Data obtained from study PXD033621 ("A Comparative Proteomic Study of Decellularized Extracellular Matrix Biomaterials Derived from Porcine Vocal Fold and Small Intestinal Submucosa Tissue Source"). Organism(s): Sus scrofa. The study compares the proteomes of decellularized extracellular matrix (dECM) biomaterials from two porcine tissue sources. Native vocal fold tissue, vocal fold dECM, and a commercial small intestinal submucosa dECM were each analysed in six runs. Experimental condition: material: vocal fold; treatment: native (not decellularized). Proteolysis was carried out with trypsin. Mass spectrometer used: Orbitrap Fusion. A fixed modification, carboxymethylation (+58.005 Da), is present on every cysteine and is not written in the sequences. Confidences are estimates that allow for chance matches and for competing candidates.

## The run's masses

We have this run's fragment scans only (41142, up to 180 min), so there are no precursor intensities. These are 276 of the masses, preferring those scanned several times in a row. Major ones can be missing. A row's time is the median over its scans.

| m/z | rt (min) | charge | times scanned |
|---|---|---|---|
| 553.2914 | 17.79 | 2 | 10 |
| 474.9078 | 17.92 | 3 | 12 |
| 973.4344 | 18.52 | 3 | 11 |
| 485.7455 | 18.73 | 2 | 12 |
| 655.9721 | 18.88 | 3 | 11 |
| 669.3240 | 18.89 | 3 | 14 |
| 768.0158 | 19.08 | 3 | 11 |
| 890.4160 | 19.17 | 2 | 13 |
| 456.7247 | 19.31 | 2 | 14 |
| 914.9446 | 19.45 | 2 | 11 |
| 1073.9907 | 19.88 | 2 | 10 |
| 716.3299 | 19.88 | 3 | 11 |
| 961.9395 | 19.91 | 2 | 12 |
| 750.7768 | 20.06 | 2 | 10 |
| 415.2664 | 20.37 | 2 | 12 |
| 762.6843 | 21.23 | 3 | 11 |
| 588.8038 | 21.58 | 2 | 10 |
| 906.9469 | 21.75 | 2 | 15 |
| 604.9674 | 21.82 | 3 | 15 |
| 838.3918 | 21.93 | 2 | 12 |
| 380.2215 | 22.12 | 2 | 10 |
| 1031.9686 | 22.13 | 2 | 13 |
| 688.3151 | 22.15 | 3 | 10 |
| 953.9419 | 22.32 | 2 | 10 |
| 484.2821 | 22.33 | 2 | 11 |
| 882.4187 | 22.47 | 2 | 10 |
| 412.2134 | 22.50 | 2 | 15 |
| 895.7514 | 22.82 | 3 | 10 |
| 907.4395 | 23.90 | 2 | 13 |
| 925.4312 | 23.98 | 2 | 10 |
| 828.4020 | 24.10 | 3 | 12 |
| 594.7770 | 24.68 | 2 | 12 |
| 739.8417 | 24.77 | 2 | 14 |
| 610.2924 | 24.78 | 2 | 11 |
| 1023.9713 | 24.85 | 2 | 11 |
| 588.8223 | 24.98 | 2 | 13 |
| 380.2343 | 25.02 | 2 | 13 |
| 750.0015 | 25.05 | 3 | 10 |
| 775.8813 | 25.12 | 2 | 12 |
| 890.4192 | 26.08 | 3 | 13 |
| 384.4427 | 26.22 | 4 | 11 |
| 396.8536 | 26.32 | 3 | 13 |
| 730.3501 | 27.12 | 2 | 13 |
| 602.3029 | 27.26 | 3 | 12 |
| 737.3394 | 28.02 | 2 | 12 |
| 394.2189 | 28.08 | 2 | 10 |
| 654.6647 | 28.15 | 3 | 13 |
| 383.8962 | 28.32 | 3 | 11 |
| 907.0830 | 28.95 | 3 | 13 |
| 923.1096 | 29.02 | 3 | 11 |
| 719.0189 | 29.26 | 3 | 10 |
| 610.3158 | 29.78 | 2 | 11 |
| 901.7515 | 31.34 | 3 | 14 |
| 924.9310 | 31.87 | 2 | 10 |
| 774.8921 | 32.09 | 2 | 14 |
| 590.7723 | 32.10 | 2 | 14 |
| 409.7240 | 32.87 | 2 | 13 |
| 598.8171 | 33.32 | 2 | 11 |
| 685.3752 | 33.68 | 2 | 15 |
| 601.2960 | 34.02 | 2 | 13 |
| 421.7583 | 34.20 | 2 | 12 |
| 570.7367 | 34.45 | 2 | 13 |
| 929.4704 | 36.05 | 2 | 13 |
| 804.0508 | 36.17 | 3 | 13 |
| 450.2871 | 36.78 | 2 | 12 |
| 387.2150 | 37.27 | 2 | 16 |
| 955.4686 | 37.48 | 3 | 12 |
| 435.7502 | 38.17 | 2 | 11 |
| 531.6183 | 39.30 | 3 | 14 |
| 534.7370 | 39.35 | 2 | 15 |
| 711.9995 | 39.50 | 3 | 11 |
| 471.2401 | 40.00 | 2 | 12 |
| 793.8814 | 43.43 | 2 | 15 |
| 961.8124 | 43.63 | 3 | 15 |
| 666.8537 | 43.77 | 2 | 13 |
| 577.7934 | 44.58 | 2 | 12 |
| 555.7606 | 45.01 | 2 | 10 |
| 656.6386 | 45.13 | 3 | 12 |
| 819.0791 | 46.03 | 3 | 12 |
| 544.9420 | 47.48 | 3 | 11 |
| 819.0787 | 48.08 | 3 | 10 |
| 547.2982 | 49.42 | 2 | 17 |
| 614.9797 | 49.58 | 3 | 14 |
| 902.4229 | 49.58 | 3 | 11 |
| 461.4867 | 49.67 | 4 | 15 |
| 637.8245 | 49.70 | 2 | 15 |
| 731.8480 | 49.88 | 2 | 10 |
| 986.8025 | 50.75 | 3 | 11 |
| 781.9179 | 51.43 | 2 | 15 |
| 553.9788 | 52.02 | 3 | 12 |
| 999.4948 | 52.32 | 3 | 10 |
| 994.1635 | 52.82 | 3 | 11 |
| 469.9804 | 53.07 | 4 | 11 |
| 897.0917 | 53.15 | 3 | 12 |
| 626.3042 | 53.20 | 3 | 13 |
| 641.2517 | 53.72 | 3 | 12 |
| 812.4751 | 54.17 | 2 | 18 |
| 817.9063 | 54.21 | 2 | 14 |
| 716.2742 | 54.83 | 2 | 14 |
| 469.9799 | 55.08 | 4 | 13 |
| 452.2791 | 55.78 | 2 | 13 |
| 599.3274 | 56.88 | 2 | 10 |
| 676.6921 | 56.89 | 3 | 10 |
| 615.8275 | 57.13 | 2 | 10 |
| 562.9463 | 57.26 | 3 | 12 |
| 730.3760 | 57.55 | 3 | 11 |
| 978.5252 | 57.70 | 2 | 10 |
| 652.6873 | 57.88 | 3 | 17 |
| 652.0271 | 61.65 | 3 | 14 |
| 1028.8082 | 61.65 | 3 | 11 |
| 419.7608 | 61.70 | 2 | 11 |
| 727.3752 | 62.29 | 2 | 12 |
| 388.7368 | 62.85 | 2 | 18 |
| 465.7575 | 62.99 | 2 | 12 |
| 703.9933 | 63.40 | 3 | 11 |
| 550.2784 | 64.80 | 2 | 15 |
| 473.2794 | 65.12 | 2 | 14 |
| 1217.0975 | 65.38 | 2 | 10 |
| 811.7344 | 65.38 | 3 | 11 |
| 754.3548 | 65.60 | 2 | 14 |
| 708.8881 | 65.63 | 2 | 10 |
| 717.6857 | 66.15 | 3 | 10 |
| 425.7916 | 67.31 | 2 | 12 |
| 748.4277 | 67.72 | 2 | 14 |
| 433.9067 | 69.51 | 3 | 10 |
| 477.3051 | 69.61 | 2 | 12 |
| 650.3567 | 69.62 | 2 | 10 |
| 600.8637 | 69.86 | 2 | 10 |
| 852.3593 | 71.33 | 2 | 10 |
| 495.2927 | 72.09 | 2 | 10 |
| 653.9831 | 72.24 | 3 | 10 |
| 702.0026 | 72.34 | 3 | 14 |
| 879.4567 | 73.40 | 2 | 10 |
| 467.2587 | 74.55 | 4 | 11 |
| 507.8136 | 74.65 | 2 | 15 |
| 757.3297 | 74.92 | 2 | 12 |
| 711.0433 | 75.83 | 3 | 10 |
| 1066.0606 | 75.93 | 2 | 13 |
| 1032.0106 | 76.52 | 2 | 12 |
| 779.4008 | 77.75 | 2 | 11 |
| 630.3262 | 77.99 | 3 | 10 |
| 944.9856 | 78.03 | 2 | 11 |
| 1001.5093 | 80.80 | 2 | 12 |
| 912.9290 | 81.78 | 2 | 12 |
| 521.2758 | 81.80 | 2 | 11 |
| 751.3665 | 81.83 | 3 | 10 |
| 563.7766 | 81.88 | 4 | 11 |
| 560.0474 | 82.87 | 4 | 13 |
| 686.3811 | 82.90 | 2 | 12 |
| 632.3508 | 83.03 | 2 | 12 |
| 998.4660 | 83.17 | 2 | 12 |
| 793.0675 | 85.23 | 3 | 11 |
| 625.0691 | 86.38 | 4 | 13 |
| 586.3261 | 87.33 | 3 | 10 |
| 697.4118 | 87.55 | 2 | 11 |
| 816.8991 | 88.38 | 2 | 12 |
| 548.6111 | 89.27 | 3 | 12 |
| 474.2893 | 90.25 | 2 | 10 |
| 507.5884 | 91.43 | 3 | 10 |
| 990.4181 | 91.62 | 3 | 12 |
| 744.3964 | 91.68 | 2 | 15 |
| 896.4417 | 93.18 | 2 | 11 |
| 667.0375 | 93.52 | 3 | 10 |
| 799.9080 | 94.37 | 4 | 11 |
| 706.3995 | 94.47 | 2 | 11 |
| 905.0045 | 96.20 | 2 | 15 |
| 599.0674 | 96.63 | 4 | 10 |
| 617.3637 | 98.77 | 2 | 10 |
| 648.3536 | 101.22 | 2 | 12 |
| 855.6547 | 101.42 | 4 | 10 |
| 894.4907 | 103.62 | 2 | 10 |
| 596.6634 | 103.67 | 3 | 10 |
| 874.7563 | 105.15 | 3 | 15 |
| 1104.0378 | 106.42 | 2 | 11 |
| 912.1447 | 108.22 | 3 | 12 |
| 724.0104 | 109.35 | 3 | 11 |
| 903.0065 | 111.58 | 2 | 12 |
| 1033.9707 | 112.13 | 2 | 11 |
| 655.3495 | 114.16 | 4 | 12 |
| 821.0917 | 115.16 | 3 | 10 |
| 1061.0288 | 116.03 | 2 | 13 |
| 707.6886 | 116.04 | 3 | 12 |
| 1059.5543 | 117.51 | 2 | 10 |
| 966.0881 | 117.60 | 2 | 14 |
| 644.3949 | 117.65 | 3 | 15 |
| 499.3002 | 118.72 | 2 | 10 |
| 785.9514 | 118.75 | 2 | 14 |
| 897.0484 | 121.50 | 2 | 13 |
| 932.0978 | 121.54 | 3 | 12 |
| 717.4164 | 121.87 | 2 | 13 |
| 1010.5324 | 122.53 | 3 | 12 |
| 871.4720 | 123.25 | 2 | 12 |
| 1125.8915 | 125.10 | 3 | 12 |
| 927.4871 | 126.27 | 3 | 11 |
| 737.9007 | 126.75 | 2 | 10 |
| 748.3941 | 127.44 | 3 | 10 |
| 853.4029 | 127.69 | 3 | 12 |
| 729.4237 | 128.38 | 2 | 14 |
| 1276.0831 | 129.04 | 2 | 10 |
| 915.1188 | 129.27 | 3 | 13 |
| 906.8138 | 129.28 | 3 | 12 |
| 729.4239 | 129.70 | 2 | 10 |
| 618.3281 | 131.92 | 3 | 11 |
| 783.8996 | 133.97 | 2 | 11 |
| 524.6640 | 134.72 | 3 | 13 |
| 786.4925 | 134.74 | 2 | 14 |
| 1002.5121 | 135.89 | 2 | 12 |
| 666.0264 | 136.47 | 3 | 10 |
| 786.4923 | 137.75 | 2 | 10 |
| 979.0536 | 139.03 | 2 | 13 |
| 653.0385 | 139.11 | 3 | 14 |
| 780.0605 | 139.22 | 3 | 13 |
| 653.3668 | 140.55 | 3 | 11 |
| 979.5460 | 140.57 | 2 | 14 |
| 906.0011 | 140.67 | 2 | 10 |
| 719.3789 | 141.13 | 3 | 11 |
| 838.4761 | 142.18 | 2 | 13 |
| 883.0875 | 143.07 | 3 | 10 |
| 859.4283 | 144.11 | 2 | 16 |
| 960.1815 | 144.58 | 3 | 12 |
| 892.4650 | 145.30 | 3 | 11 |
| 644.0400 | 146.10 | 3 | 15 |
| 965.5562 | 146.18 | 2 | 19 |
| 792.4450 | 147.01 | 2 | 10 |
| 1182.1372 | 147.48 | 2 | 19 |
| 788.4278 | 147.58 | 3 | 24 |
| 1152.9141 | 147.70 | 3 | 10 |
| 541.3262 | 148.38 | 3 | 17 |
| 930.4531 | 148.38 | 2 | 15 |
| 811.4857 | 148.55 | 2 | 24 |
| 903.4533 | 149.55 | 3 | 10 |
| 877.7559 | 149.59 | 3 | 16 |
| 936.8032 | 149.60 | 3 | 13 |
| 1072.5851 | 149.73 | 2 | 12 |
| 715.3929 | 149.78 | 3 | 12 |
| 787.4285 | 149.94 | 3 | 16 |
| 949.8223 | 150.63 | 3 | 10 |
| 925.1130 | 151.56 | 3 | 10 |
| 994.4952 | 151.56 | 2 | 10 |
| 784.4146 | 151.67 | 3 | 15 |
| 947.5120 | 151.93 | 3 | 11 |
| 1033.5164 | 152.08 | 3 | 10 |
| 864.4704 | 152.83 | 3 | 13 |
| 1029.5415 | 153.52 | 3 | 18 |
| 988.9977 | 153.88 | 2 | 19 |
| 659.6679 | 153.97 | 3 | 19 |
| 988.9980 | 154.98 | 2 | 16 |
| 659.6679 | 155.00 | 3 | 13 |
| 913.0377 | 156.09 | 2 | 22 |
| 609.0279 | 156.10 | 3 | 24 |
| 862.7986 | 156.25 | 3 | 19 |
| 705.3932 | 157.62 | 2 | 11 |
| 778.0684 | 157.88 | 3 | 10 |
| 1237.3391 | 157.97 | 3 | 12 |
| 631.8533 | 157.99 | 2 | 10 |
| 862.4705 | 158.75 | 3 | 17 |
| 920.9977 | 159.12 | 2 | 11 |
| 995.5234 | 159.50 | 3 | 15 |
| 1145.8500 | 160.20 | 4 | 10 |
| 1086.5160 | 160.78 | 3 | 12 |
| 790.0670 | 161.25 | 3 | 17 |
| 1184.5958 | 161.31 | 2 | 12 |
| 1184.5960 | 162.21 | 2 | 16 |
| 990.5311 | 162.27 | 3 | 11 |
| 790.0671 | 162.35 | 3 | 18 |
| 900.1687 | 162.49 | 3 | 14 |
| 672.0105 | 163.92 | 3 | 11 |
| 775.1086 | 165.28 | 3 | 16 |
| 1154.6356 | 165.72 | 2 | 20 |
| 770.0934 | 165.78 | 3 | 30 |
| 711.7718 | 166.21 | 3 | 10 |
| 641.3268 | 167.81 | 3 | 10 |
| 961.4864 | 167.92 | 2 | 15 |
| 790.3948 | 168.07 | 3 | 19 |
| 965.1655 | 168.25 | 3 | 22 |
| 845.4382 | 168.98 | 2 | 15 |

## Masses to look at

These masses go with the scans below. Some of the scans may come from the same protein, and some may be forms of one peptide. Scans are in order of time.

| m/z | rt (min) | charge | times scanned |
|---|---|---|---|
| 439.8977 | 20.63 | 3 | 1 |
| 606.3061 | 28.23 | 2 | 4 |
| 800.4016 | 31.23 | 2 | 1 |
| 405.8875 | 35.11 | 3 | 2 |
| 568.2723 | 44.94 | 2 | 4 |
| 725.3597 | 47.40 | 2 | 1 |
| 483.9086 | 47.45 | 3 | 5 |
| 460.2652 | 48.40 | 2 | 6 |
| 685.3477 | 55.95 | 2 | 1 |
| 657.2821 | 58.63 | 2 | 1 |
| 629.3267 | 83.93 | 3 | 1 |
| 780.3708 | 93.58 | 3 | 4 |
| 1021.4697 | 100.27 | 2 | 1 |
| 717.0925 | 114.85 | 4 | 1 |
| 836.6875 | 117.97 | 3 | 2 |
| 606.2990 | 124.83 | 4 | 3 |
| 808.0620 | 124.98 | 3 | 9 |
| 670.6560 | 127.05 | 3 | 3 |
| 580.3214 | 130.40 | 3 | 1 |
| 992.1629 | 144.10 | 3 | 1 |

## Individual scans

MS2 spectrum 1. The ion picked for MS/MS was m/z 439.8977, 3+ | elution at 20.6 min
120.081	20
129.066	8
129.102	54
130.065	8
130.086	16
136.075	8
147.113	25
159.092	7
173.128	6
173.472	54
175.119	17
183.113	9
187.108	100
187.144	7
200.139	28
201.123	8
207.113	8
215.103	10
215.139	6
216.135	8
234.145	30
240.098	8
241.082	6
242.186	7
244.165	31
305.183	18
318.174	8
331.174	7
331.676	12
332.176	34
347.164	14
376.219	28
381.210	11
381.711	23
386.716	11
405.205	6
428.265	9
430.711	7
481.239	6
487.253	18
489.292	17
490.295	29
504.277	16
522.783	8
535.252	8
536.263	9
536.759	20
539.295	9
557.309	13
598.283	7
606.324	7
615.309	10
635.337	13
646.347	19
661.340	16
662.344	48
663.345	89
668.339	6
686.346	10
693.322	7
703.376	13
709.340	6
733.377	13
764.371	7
Fragment annotation: 147.113 = y1 +K, 234.145 = y2 +S, 305.183 = y3 +A, 376.219 = y4 +A, 504.277 = y5 +Q, 242.186 = b2 +KL, 428.265 = b3 +W, 557.309 = b4 +E, 686.346 = b5 +E, 129.102 = y1-H2O, 130.086 = y1-NH3, 216.135 = y2-H2O, 487.253 = y5-NH3, 615.309 = y6-NH3, 539.295 = b4-H2O, 668.339 = b5-H2O, 159.092 = imm(W)
Sequences that fit:
  KLWEEQQAASK - almost certain, 99%
Source protein: PRKCSH beta subunit of glucosidase II (PRKCSH, A0A8D1B299)

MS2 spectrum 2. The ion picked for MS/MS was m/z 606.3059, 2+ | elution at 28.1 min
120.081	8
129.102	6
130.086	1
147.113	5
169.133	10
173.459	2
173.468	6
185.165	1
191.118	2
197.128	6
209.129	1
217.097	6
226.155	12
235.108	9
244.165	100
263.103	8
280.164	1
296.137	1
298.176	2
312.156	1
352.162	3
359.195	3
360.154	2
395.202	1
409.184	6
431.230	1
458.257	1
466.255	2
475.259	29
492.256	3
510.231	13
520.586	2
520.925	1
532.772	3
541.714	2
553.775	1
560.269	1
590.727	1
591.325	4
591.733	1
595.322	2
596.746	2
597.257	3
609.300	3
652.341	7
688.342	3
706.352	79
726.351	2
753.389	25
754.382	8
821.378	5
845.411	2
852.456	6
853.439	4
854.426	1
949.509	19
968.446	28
Fragment annotation: 147.113 = y1 +K, 244.165 = y2 +P, 359.195 = y3 +D, 458.257 = y4 +V, 595.322 = y5 +H, 652.341 = y6 +G, 753.389 = y7 +T, 852.456 = y8 +V, 949.509 = y9 +P, 475.259 = y9++, 532.772 = y10++ +D, 263.103 = b2 +FD, 360.154 = b3 +P, 560.269 = b5 +VT, 968.446 = b9, 129.102 = y1-H2O, 130.086 = y1-NH3, 226.155 = y2-H2O, 466.255 = y9-H2O++, 235.108 = a2, 169.133 = int. PV-CO, 197.128 = int. PV, 280.164 = int. PVT-H2O, 296.137 = int. TGH, 298.176 = int. PVT, 312.156 = int. DPV, 352.162 = int. HVD, 395.202 = int. VTGH, 409.184 = int. GHVD, 492.256 = int. PVTGH, 591.325 = int. PVTGHV, 120.081 = imm(F)
Sequences that fit:
  FDPVTGHVDPK - almost certain, 99%
Source protein: Hemopexin (HPX, P50828)

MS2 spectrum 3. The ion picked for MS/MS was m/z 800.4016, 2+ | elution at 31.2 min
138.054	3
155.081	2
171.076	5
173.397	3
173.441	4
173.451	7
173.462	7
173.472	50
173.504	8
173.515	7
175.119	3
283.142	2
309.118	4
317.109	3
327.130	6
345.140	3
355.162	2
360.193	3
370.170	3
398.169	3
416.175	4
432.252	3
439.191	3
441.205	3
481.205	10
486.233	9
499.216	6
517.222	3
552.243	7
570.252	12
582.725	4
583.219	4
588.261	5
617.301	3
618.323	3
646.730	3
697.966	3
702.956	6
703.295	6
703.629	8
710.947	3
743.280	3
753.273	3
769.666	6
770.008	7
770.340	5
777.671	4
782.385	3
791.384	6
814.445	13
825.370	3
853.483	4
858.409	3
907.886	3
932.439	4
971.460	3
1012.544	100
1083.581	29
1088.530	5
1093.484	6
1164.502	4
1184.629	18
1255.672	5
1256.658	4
Fragment annotation: 175.119 = y1 +R, 432.252 = y4 +AVS, 618.323 = y6 +GE, 814.445 = y8 +PV, 1012.544 = y10 +PT, 1083.581 = y11 +A, 1184.629 = y12 +T, 1255.672 = y13 +A, 345.140 = b3 +ESQ, 416.175 = b4 +A, 517.222 = b5 +T, 588.261 = b6 +A, 327.130 = b3-H2O, 398.169 = b4-H2O, 499.216 = b5-H2O, 570.252 = b6-H2O, 791.384 = precursor-H2O++
Sequences that fit:
  ESQATAPTPVGEAVSR - almost certain, 99%
Source protein: Calpastatin (CAST, P12675)

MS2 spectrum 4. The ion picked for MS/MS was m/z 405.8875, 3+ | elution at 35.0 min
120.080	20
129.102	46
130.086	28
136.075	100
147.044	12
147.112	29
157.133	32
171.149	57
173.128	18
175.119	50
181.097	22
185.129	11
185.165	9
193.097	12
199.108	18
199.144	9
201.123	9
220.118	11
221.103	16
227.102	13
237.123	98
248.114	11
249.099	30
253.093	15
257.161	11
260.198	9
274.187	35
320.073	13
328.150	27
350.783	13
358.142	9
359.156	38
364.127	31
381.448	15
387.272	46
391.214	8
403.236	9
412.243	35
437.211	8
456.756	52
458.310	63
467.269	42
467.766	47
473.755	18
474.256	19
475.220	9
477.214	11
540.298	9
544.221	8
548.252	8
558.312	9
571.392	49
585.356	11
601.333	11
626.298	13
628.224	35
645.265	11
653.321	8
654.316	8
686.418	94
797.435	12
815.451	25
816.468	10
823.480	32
Fragment annotation: 175.119 = y1 +R, 274.187 = y2 +V, 387.272 = y3 +L, 458.310 = y4 +A, 571.392 = y5 +L, 686.418 = y6 +D, 823.480 = y7 +H, 412.243 = y7++, 645.265 = b5, 257.161 = y2-NH3, 403.236 = y7-H2O++, 467.269 = y8-H2O++, 237.123 = a2, 157.133 = int. LA-CO, 185.129 = int. LA, 253.093 = int. HD, 136.075 = imm(Y), 467.766 = y8-H2O++ iso1
Sequences that fit:
  TYQHDLALVR - almost certain, 99%
Source protein: Coagulation factor XII (F12, O97507)

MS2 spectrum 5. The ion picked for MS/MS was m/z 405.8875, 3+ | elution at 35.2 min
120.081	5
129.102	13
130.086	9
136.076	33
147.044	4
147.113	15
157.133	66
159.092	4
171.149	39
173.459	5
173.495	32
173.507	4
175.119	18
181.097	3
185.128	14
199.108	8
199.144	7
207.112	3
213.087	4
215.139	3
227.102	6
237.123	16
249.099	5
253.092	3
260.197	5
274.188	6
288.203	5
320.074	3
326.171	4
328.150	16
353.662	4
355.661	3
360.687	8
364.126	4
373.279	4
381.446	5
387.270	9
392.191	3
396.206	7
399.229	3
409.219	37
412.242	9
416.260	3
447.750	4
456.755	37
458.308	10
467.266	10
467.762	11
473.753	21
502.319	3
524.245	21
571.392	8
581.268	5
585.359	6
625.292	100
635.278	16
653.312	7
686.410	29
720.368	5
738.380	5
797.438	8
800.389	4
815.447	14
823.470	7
Same precursor as scan 4 and at about the same time. Shared peaks include scan 4's y1, y2, y3, y4, y5, y7 and y7++.
Fragment annotation: 175.119 = y1 +R, 274.188 = y2 +V, 387.270 = y3 +L, 458.308 = y4 +A, 571.392 = y5 +L, 823.470 = y7 +HD, 412.242 = y7++, 467.266 = y8-H2O++, 467.762 = y8-NH3++, 237.123 = a2, 136.076 = imm(Y)
Sequences that fit:
  TYQHDLALVR - almost certain, 99%
Source protein: Coagulation factor XII (F12, O97507)

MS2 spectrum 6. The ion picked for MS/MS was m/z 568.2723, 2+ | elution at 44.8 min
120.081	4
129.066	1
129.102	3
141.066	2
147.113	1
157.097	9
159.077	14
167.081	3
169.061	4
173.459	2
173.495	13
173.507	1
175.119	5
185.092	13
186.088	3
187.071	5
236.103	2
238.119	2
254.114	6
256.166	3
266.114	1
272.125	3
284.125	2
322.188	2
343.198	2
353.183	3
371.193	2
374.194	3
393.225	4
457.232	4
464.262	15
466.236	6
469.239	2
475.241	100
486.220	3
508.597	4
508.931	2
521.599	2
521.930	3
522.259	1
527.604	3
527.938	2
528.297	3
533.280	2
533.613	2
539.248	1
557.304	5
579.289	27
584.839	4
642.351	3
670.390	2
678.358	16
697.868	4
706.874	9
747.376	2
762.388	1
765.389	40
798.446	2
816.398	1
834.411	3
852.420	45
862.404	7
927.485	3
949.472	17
Fragment annotation: 175.119 = y1 +R, 322.188 = y2 +F, 393.225 = y3 +A, 464.262 = y4 +A, 579.289 = y5 +D, 678.358 = y6 +V, 765.389 = y7 +S, 852.420 = y8 +S, 949.472 = y9 +P, 475.241 = y9++, 187.071 = b2 +DA, 284.125 = b3 +P, 747.376 = y7-H2O, 374.194 = y7-H2O++, 834.411 = y8-H2O, 466.236 = y9-H2O++, 169.061 = b2-H2O, 266.114 = b3-H2O, 539.248 = b6-H2O, 159.077 = a2, 157.097 = int. PS-CO, 167.081 = int. PS-H2O, 185.092 = int. PS, 254.114 = int. PSS-H2O, 272.125 = int. PSS, 371.193 = int. PSSV, 486.220 = int. PSSVD, 120.081 = imm(F)
Sequences that fit:
  DAPSSVDAAFR - almost certain, 99%
Source protein: Hemopexin (HPX, P50828) (or a close relative)

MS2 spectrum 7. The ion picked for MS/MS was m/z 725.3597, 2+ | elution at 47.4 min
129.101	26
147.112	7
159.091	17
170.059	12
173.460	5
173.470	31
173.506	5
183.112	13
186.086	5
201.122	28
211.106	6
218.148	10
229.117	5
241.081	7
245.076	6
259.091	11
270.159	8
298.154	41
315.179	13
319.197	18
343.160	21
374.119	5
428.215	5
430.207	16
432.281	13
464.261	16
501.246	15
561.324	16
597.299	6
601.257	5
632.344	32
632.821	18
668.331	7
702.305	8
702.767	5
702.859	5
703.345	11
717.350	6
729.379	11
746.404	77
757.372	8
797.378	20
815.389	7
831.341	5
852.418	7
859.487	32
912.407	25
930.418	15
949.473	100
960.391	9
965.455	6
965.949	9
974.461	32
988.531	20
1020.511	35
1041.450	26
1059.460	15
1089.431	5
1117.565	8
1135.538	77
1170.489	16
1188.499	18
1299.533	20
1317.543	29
Compared with scan 6, this peptide measures about 314.17 Da heavier. Shared peaks include that scan's y4, y8 and y9. Shifted by that mass: scan 6's b2 to 501.246 (b4 here).
Fragment annotation: 464.261 = y4, 852.418 = y8, 949.473 = y9 +P, 1020.511 = y10 +A, 1135.538 = y11 +D, 315.179 = b2 +WK, 430.207 = b3 +D, 501.246 = b4 +A, 298.154 = b2-NH3, 343.160 = int. APSS, 159.091 = imm(W)
Sequences that fit:
  WKDAPSSVDAAFR - highly likely, 90%
Source protein: Hemopexin (HPX, P50828) (or a close relative)
Probably mixed in: EVTERAEDEEEINAELTAK (3+, m/z 726.01): 147.112 = y1, 218.148 = y2, 229.117 = b2, 319.197 = y3, 432.281 = y4, 561.324 = y5, 746.404 = y7, 815.389 = b7, 859.487 = y8, 930.418 = b8, 988.531 = y9, 1059.460 = b9, 1117.565 = y10, 1188.499 = b10, 1317.543 = b11

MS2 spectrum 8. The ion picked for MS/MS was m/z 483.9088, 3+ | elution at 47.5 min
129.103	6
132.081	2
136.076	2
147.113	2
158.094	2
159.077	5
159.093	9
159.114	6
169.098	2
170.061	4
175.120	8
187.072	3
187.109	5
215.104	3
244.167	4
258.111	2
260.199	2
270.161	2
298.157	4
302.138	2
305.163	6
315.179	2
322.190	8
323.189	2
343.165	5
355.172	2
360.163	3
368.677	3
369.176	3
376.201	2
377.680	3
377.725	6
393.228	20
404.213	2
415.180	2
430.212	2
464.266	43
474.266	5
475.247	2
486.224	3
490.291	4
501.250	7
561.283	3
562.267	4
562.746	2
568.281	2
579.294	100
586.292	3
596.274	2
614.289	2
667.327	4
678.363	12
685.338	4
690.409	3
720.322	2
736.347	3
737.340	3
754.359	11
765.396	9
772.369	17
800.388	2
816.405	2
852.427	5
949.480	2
The same neutral mass as scan 7, in a different charge state and at about the same time. Recurring here: that scan's b3, b4, y4, y8 and y9.
Fragment annotation: 175.120 = y1 +R, 322.190 = y2 +F, 393.228 = y3 +A, 464.266 = y4 +A, 579.294 = y5 +D, 678.363 = y6 +V, 765.396 = y7 +S, 852.427 = y8 +S, 949.480 = y9 +P, 475.247 = y9++, 568.281 = y11++ +DA, 158.094 = b2++ +WK, 430.212 = b3 +D, 501.250 = b4 +A, 685.338 = b6 +PS, 772.369 = b7 +S, 305.163 = y2-NH3, 376.201 = y3-NH3, 561.283 = y5-H2O, 562.267 = y5-NH3, 298.157 = b2-NH3, 667.327 = b6-H2O, 754.359 = b7-H2O, 377.680 = b7-H2O++, 159.077 = int. DA-CO, 159.114 = int. SV-CO, 169.098 = int. AP, 187.072 = int. DA, 187.109 = int. SV, 215.104 = int. VD, 258.111 = int. DAA, 302.138 = int. SVD, 343.165 = int. APSS, 486.224 = int. PSSVD, 159.093 = imm(W)
Sequences that fit:
  WKDAPSSVDAAFR - almost certain, 98%
Source protein: Hemopexin (HPX, P50828) (or a close relative)

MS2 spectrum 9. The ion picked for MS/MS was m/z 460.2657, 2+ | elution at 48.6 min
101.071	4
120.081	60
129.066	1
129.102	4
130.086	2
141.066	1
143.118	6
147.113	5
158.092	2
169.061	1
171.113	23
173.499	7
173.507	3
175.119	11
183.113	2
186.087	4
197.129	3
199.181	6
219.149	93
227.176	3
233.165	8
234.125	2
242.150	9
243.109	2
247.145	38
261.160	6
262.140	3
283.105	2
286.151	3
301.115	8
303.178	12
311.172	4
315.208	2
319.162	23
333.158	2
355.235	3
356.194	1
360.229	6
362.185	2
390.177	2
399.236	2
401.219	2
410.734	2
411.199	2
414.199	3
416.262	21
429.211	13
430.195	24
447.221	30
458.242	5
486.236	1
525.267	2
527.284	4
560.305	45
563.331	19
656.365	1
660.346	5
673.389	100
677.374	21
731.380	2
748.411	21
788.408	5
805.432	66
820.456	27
Fragment annotation: 147.113 = y1 +K, 262.140 = y2 +D, 319.162 = y3 +G, 447.221 = y4 +Q, 560.305 = y5 +I, 673.389 = y6 +L, 820.456 = y7 +F, 410.734 = y7++, 247.145 = b2 +VF, 360.229 = b3 +L, 129.102 = y1-H2O, 130.086 = y1-NH3, 429.211 = y4-H2O, 430.195 = y4-NH3, 656.365 = y6-NH3, 219.149 = a2, 158.092 = int. QG-CO, 186.087 = int. QG, 199.181 = int. LI-CO, 227.176 = int. LI, 233.165 = int. FL-CO, 261.160 = int. FL, 301.115 = int. QGD, 355.235 = int. LIQ, 414.199 = int. IQGD, 101.071 = imm(Q), 120.081 = imm(F)
Sequences that fit:
  VFLIQGDK - almost certain, 99%
Source protein: Hemopexin (HPX, P50828)
Probably mixed in: IGANFLQR (2+, m/z 459.76): 171.113 = b2, 175.119 = y1, 242.150 = b3, 303.178 = y2, 356.194 = b4, 416.262 = y3, 563.331 = y4, 677.374 = y5, 748.411 = y6, 805.432 = y7

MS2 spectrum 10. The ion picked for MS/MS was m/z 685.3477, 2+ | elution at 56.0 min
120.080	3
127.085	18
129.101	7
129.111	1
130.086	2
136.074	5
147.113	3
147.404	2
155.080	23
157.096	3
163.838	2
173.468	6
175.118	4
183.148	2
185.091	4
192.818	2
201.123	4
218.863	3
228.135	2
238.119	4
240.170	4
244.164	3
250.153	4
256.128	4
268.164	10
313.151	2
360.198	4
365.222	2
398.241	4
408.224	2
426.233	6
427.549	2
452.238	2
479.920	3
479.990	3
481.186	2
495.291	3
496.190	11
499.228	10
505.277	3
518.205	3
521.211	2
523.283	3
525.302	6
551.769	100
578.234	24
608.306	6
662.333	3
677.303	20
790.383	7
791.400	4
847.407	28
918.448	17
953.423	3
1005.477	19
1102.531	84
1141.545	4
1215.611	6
Fragment annotation: 175.118 = y1 +R, 360.198 = y3 +GQ, 521.211 = y4 +C, 578.234 = y5 +G, 677.303 = y6 +V, 790.383 = y7 +L, 847.407 = y8 +G, 918.448 = y9 +A, 1005.477 = y10 +S, 1102.531 = y11 +P, 551.769 = y11++, 1215.611 = y12 +L, 608.306 = y12++, 155.080 = b2 +GP, 268.164 = b3 +L, 365.222 = b4 +P, 523.283 = b6 +SA, 250.153 = b3-H2O, 505.277 = b6-H2O, 127.085 = a2, 240.170 = a3, 495.291 = a6, 129.101 = int. VG-CO, 157.096 = int. VG, 185.091 = int. PS, 238.119 = int. PSA-H2O, 256.128 = int. PSA, 313.151 = int. PSAG, 426.233 = int. PSAGL, 525.302 = int. PSAGLV
Sequences that fit:
  GPLPSAGLVGCGQR - almost certain, 99%
Source protein: Coagulation factor XII (F12, O97507)

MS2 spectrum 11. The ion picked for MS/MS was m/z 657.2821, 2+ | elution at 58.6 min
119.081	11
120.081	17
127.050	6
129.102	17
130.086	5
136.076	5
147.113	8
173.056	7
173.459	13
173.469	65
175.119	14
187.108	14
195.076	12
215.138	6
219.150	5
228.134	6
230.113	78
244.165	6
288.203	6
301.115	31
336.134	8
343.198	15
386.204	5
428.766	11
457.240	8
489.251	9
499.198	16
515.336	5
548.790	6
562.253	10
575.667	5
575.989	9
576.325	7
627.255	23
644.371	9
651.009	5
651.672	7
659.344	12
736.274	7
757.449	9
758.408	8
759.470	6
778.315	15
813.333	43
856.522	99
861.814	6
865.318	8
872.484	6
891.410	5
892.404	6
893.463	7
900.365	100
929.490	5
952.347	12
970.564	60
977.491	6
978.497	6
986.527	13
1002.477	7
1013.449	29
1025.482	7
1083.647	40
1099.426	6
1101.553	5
Fragment annotation: 175.119 = y1 +R, 336.134 = y2 +C, 499.198 = y3 +Y, 627.255 = y4 +Q, 813.333 = y5 +W, 900.365 = y6 +S, 1013.449 = y7 +L, 173.056 = b2 +GD, 301.115 = b3 +Q, 562.253 = y8-H2O++, 136.076 = imm(Y)
Sequences that fit:
  GDQLSWQYCR - almost certain, 99%
Source protein: Coagulation factor XII (F12, O97507)

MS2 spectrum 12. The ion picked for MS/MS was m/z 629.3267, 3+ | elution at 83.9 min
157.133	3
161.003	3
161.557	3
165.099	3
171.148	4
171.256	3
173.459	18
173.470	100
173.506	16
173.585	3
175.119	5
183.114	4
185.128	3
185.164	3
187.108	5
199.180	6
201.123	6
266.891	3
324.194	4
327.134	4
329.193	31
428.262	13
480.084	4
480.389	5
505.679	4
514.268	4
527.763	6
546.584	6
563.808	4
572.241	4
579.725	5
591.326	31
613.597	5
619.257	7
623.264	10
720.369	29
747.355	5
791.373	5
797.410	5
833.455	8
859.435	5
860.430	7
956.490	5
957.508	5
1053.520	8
Fragment annotation: 175.119 = y1 +R, 329.193 = y3 +PG, 165.099 = y3++, 428.262 = y4 +V, 591.326 = y5 +Y, 720.369 = y6 +E, 833.455 = y7 +L, 1053.520 = b11, 324.194 = b3-H2O, 201.123 = a2
Sequences that fit:
  EVLSQVGGPDALEYVPGR - highly likely, 90%
Source protein: Isoleucine--tRNA ligase, mitochondrial (A0A8D1VQX1)

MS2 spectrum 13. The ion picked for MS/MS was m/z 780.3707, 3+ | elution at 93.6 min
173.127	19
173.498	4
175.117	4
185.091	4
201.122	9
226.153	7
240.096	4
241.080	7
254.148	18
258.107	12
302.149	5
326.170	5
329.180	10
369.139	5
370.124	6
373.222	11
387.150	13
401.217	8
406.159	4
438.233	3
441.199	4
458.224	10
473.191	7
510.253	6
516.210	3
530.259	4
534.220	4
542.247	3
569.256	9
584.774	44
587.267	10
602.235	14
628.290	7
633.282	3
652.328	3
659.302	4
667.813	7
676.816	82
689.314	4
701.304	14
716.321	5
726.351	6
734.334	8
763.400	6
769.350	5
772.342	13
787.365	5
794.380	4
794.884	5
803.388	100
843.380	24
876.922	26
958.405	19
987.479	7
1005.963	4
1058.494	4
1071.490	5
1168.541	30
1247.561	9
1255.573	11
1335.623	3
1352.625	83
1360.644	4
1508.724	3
Fragment annotation: 175.117 = y1 +R, 473.191 = y3 +CH, 602.235 = y4 +E, 701.304 = y5 +V, 772.342 = y6 +A, 843.380 = y7 +A, 958.405 = y8 +D, 1071.490 = y9 +L, 1168.541 = y10 +P, 584.774 = y10++, 1255.573 = y11 +S, 628.290 = y11++, 1352.625 = y12 +P, 676.816 = y12++, 726.351 = y13++ +V, 1508.724 = y14 +G, 803.388 = y15++ +P, 876.922 = y16++ +F, 1005.963 = y18++ +EE, 201.122 = b2 +SL, 329.180 = b3 +Q, 458.224 = b4 +E, 587.267 = b5 +E, 734.334 = b6 +F, 987.479 = b9 +PGV, 667.813 = y12-H2O++, 794.380 = y15-H2O++, 441.199 = b4-NH3, 569.256 = b5-H2O, 716.321 = b6-H2O, 173.127 = a2, 185.091 = int. PS, 240.096 = int. QE-H2O, 254.148 = int. PGV, 258.107 = int. QE, 302.149 = int. FPG, 326.170 = int. PLD, 369.139 = int. QEE-H2O, 387.150 = int. QEE, 401.217 = int. FPGV, 406.159 = int. EEF, 438.233 = int. PGVPS, 510.253 = int. PSPLD, 534.220 = int. QEEF, 794.884 = y15-H2O++ iso1
Sequences that fit:
  SLQEEFPGVPSPLDAAVECHR - almost certain, 99%
Source protein: Hemopexin (HPX, P50828)

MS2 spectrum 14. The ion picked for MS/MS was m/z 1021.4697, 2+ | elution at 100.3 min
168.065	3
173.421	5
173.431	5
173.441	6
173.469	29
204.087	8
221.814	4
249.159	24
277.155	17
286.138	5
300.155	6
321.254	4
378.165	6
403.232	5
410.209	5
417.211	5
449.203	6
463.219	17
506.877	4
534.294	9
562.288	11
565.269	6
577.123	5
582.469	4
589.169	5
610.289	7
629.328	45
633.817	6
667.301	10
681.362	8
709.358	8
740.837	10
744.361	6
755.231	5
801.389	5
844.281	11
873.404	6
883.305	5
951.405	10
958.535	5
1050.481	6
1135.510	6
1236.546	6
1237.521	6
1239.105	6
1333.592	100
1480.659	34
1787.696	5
Fragment annotation: 403.232 = y4, 629.328 = y6 +PE, 744.361 = y7 +D, 873.404 = y8 +E, 1135.510 = y10 +DF, 1236.546 = y11 +T, 1333.592 = y12 +P, 667.301 = y12++, 1480.659 = y13 +F, 740.837 = y13++, 277.155 = b2 +YL, 463.219 = b4 +AD, 562.288 = b5 +V, 709.358 = b6 +F, 249.159 = a2, 534.294 = a5, 681.362 = a6, 286.138 = int. ADV, 300.155 = int. LAD
Sequences that fit:
  YLADVFPTDFEDPEGAQK - almost certain, 99%
Source protein: Serpin family A member 5 (SERPINA5, A0A8D1FD81)

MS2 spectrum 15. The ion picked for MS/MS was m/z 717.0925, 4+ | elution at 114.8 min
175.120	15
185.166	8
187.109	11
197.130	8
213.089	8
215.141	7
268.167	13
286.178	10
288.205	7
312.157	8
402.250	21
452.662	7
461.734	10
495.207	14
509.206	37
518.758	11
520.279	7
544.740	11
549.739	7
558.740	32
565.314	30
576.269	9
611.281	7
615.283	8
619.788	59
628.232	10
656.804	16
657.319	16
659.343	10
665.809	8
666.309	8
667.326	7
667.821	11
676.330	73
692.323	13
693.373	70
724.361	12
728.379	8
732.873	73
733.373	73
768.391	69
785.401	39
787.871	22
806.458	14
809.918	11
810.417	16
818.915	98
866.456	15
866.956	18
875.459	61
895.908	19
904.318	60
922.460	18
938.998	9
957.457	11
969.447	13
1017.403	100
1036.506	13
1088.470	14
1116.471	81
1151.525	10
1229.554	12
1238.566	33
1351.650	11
Fragment annotation: 175.120 = y1 +R, 728.379 = y6, 785.401 = y7 +G, 922.460 = y8 +H, 461.734 = y8++, 1036.506 = y9 +N, 518.758 = y9++, 1151.525 = y10 +D, 576.269 = y10++, 1238.566 = y11 +S, 619.788 = y11++, 1351.650 = y12 +L, 676.330 = y12++, 732.873 = y13++ +L, 768.391 = y14++ +A, 818.915 = y15++ +T, 875.459 = y16++ +L, 904.318 = b8, 452.662 = b8++, 1017.403 = b9 +L, 509.206 = b9++, 1116.471 = b10 +V, 558.740 = b10++, 1229.554 = b11 +L, 615.283 = b11++, 665.809 = b12++ +T, 667.326 = y12-H2O++, 667.821 = y12-NH3++, 724.361 = y13-NH3++, 866.456 = y16-H2O++, 549.739 = b10-H2O++, 656.804 = b12-H2O++, 692.323 = b13-H2O++, 1088.470 = a10, 197.130 = int. LT-H2O, 213.089 = int. PD, 215.141 = int. LT, 268.167 = int. LTA-H2O, 286.178 = int. LTA, 666.309 = b12++ iso1, 733.373 = y13++ iso1, 866.956 = y16-H2O++ iso1
Sequences that fit:
  GDDRCSPDLVLTALLSDNHGATYAFR - almost certain, 99%
Source protein: Hemopexin (HPX, P50828)

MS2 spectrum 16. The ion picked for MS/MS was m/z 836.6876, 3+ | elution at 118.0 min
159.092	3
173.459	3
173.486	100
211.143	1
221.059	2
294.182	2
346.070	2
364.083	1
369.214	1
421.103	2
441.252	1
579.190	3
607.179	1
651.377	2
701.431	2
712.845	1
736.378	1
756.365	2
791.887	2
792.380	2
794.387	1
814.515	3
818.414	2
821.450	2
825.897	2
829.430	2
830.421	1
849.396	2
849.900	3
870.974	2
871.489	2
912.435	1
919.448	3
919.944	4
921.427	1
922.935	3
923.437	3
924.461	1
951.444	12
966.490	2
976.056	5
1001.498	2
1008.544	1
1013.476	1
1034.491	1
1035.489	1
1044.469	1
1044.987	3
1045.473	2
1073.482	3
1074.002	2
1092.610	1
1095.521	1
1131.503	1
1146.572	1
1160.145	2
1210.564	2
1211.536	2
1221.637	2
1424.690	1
Fragment annotation: 294.182 = y2 +FK, 441.252 = y3 +F, 829.430 = y7, 966.490 = y8 +H, 1095.521 = y9 +E, 1210.564 = y10 +D, 1424.690 = y12 +TL, 712.845 = y12++, 756.365 = y13++ +S, 791.887 = y14++ +A, 849.396 = y15++ +D, 922.935 = y16++ +F, 951.444 = y17++ +G, 1044.469 = y18++ +W, 364.083 = b3 +CSD, 421.103 = b4 +G, 607.179 = b5 +W, 919.448 = y17-CH4SO++, 1035.489 = y18-H2O++, 346.070 = b3-H2O, 221.059 = a2, 579.190 = a5, 159.092 = imm(W), 849.900 = y15++ iso1, 919.944 = y17-CH4SO++ iso1, 923.437 = y16++ iso1
Sequences that fit:
  CSDGWGFDASTLDEHGAM[+15.9949]LFFK - almost certain, 99%
Source protein: Hemopexin (HPX, P50828)

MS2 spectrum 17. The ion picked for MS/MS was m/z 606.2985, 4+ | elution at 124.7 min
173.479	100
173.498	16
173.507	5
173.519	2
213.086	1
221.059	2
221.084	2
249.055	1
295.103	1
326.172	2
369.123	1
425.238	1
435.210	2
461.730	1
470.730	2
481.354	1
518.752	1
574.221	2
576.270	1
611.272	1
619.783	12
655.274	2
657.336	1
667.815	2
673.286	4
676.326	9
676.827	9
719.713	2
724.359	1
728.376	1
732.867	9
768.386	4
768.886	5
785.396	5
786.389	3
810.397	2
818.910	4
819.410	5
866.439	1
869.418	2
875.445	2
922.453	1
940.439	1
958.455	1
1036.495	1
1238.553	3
Relative to scan 15, this peptide measures about 443.18 Da lighter. Recurring here: scan 15's y10++, y11, y11++, y12++, y13++, y14++, y15++ and y16++. Shifted by that mass: that scan's b9 to 574.221 (b5 here), b10 to 673.286 (b6 here).
Fragment annotation: 657.336 = y5, 728.376 = y6 +A, 785.396 = y7 +G, 922.453 = y8 +H, 461.730 = y8++, 1036.495 = y9 +N, 518.752 = y9++, 576.270 = y10++ +D, 1238.553 = y11 +S, 619.783 = y11++, 676.326 = y12++ +L, 732.867 = y13++ +L, 768.386 = y14++ +A, 818.910 = y15++ +T, 875.445 = y16++ +L, 249.055 = b2 +CS, 574.221 = b5 +PDL, 673.286 = b6 +V, 958.455 = b9 +LTA, 611.272 = y11-NH3++, 667.815 = y12-NH3++, 724.359 = y13-NH3++, 866.439 = y16-H2O++, 655.274 = b6-H2O, 869.418 = b8-H2O, 940.439 = b9-H2O, 810.397 = b15-H2O++, 221.059 = a2, 326.172 = int. PDL, 425.238 = int. PDLV, 676.827 = y12++ iso1, 768.886 = y14++ iso1, 819.410 = y15++ iso1
Sequences that fit:
  CSPDLVLTALLSDNHGATYAFR - almost certain, 99%
Source protein: Hemopexin (HPX, P50828)

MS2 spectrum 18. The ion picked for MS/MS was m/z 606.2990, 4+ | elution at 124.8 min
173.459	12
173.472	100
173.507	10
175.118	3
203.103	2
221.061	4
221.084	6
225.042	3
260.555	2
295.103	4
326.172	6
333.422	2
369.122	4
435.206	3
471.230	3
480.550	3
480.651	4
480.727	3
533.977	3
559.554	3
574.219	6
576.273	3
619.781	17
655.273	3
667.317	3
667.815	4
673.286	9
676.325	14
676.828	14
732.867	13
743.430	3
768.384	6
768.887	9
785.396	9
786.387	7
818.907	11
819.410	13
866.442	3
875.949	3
Same precursor as scan 17 and at about the same time. Shared peaks include that scan's b5, b6, y7, y11++, y12++, y13++, y14++ and y15++.
Fragment annotation: 175.118 = y1 +R, 785.396 = y7, 619.781 = y11++, 676.325 = y12++ +L, 732.867 = y13++ +L, 768.384 = y14++ +A, 818.907 = y15++ +T, 574.219 = b5, 673.286 = b6 +V, 667.317 = y12-H2O++, 667.815 = y12-NH3++, 866.442 = y16-H2O++, 655.273 = b6-H2O, 221.061 = a2, 326.172 = int. PDL, 676.828 = y12++ iso1, 768.887 = y14++ iso1, 819.410 = y15++ iso1
Sequences that fit:
  CSPDLVLTALLSDNHGATYAFR - highly likely, 90%
Source protein: Hemopexin (HPX, P50828)

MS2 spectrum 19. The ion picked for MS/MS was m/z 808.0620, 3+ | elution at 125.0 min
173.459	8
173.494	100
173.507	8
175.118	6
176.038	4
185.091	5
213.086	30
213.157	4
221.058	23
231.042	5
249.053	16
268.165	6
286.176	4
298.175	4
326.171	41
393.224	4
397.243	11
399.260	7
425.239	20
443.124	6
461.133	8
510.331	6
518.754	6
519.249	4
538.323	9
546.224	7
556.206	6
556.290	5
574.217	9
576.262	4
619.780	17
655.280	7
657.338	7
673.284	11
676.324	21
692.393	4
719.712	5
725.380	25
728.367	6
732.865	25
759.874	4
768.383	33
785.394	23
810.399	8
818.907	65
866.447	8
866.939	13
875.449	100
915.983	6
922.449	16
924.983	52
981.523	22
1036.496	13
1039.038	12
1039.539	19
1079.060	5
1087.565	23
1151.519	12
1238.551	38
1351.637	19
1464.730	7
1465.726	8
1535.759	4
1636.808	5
Same neutral mass as scan 17, at another charge and at about the same time. Shared peaks include that scan's y10++, y11, y11++, y12++, y13++, y14++, y15++ and y16++.
Fragment annotation: 175.118 = y1 +R, 393.224 = y3 +AF, 556.290 = y4 +Y, 657.338 = y5 +T, 728.367 = y6 +A, 785.394 = y7 +G, 922.449 = y8 +H, 1036.496 = y9 +N, 518.754 = y9++, 1151.519 = y10 +D, 576.262 = y10++, 1238.551 = y11 +S, 619.780 = y11++, 1351.637 = y12 +L, 676.324 = y12++, 1464.730 = y13 +L, 732.865 = y13++, 1535.759 = y14 +A, 768.383 = y14++, 1636.808 = y15 +T, 818.907 = y15++, 875.449 = y16++ +L, 924.983 = y17++ +V, 981.523 = y18++ +L, 1039.038 = y19++ +D, 1087.565 = y20++ +P, 725.380 = y20+++, 249.053 = b2 +CS, 461.133 = b4 +PD, 574.217 = b5 +L, 673.284 = b6 +V, 759.874 = y14-NH3++, 866.447 = y16-H2O++, 866.939 = y16-NH3++, 915.983 = y17-H2O++, 1079.060 = y20-NH3++, 231.042 = b2-H2O, 443.124 = b4-H2O, 556.206 = b5-H2O, 655.280 = b6-H2O, 221.058 = a2, 546.224 = a5, 185.091 = int. SP, 213.086 = int. PD, 268.165 = int. LTA-H2O, 286.176 = int. LTA, 326.171 = int. PDL, 399.260 = int. LTAL, 425.239 = int. PDLV, 538.323 = int. PDLVL, 1039.539 = y19++ iso1, 1465.726 = y13 iso1
Sequences that fit:
  CSPDLVLTALLSDNHGATYAFR - almost certain, 99%
Source protein: Hemopexin (HPX, P50828)

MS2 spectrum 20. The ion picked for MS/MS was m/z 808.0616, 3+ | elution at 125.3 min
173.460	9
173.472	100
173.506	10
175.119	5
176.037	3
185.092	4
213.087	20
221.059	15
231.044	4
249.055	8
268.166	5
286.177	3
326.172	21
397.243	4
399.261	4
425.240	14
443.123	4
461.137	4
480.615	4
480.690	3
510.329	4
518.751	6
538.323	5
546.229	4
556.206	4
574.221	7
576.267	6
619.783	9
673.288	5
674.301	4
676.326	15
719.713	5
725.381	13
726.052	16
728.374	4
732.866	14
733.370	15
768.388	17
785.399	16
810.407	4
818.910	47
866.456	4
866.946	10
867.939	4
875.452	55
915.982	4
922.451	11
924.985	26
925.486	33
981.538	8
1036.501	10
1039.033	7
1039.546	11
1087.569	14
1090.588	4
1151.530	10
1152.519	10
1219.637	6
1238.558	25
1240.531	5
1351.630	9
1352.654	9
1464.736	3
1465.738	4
Same precursor as scan 19 and at about the same time. Shared peaks include scan 19's y14++, y15++, y16++, y17++, y18++, y19++, y20++ and y20+++.
Fragment annotation: 175.119 = y1 +R, 728.374 = y6, 785.399 = y7 +G, 922.451 = y8 +H, 1036.501 = y9 +N, 518.751 = y9++, 1151.530 = y10 +D, 576.267 = y10++, 1238.558 = y11 +S, 619.783 = y11++, 1351.630 = y12 +L, 676.326 = y12++, 1464.736 = y13 +L, 732.866 = y13++, 768.388 = y14++ +A, 818.910 = y15++ +T, 875.452 = y16++ +L, 924.985 = y17++ +V, 981.538 = y18++ +L, 1039.033 = y19++ +D, 1087.569 = y20++ +P, 725.381 = y20+++, 249.055 = b2 +CS, 461.137 = b4 +PD, 574.221 = b5 +L, 673.288 = b6 +V, 810.407 = y15-NH3++, 866.456 = y16-H2O++, 866.946 = y16-NH3++, 915.982 = y17-H2O++, 231.044 = b2-H2O, 443.123 = b4-H2O, 556.206 = b5-H2O, 221.059 = a2, 546.229 = a5, 185.092 = int. SP, 213.087 = int. PD, 268.166 = int. LTA-H2O, 286.177 = int. LTA, 326.172 = int. PDL, 399.261 = int. LTAL, 425.240 = int. PDLV, 538.323 = int. PDLVL, 733.370 = y13++ iso1, 925.486 = y17++ iso1, 1465.738 = y13 iso1
Sequences that fit:
  CSPDLVLTALLSDNHGATYAFR - almost certain, 99%
Source protein: Hemopexin (HPX, P50828)

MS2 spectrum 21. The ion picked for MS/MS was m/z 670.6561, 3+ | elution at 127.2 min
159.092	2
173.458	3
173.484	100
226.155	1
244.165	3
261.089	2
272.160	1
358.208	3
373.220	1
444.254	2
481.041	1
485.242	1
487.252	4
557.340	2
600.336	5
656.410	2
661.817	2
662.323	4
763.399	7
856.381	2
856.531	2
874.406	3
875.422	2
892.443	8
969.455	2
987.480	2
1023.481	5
Fragment annotation: 244.165 = y2 +PK, 358.208 = y3 +N, 487.252 = y4 +E, 600.336 = y5 +L, 763.399 = y6 +Y, 892.443 = y7 +E, 1023.481 = y8 +M, 272.160 = b3 +GIT, 987.480 = b9, 226.155 = y2-H2O, 875.422 = y7-NH3, 856.381 = b8-H2O, 159.092 = imm(W)
Sequences that fit:
  GITWGEETLMEYLENPK - almost certain, 99%
Source protein: Cytochrome c (CYCS, P62895)

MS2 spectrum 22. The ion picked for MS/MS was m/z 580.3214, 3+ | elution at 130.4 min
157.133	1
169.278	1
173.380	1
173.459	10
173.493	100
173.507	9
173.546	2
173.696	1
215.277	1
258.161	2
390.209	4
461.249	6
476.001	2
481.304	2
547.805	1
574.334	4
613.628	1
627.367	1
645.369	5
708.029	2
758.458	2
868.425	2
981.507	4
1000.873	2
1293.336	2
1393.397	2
Fragment annotation: 390.209 = y4, 461.249 = y5 +A, 574.334 = y6 +I, 645.369 = y7 +A, 758.458 = y8 +I, 868.425 = b8, 981.507 = b9 +L, 258.161 = a2
Sequences that fit:
  WVGGPEIELIAIATGGR - highly likely, 90%
Source protein: T-complex protein 1 subunit epsilon (A0A8D1CTH2)

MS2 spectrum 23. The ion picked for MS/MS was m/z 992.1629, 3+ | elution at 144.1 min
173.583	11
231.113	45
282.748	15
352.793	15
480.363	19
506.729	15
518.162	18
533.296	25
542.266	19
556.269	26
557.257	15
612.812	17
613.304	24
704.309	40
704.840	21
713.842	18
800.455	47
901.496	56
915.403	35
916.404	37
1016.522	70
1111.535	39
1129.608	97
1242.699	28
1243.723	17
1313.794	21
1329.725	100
Fragment annotation: nothing assigned
Sequences that fit: none found

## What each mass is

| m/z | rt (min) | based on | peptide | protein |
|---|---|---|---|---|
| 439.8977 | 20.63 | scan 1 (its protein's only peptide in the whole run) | KLWEEQQAASK | PRKCSH (rests on one peptide) |
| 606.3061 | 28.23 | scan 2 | FDPVTGHVDPK | HPX |
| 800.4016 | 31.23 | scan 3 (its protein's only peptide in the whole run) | ESQATAPTPVGEAVSR | CAST (rests on one peptide) |
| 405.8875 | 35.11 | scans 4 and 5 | TYQHDLALVR | F12 |
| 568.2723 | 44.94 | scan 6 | DAPSSVDAAFR | HPX (or a close relative) |
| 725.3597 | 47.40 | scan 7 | WKDAPSSVDAAFR | HPX (or a close relative) |
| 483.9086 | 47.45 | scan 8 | WKDAPSSVDAAFR | HPX (or a close relative) |
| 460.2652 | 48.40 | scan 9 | VFLIQGDK | HPX |
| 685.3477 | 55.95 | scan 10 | GPLPSAGLVGCGQR | F12 |
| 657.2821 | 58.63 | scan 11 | GDQLSWQYCR | F12 |
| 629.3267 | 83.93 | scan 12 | EVLSQVGGPDALEYVPGR | Isoleucine--tRNA ligase, mitochondrial (A0A8D1VQX1) |
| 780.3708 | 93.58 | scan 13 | SLQEEFPGVPSPLDAAVECHR | HPX |
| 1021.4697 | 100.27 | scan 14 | YLADVFPTDFEDPEGAQK | SERPINA5 |
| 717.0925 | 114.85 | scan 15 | GDDRCSPDLVLTALLSDNHGATYAFR | HPX |
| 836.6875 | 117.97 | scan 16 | CSDGWGFDASTLDEHGAM[+15.9949]LFFK | HPX |
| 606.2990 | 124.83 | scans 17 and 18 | CSPDLVLTALLSDNHGATYAFR | HPX |
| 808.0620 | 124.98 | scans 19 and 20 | CSPDLVLTALLSDNHGATYAFR | HPX |
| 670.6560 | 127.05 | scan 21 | GITWGEETLMEYLENPK | CYCS |
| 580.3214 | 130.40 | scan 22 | WVGGPEIELIAIATGGR | T-complex protein 1 subunit epsilon (A0A8D1CTH2) |
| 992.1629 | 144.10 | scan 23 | not assigned | - |

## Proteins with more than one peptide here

- Scans 2, 6, 7, 8, 9, 13, 15, 16, 17, 18, 19 and 20: 8 peptides of Hemopexin (HPX, P50828). These scans cover residues 52-73, 92-104, 110-117, 132-152, 210-220 and 246-271 of its 459 residues. 2 of the peptides could also come from a close relative.
- Scans 4, 5, 10 and 11: 3 peptides of Coagulation factor XII (F12, O97507). These scans cover residues 282-291, 348-361 and 456-465 of its 616 residues.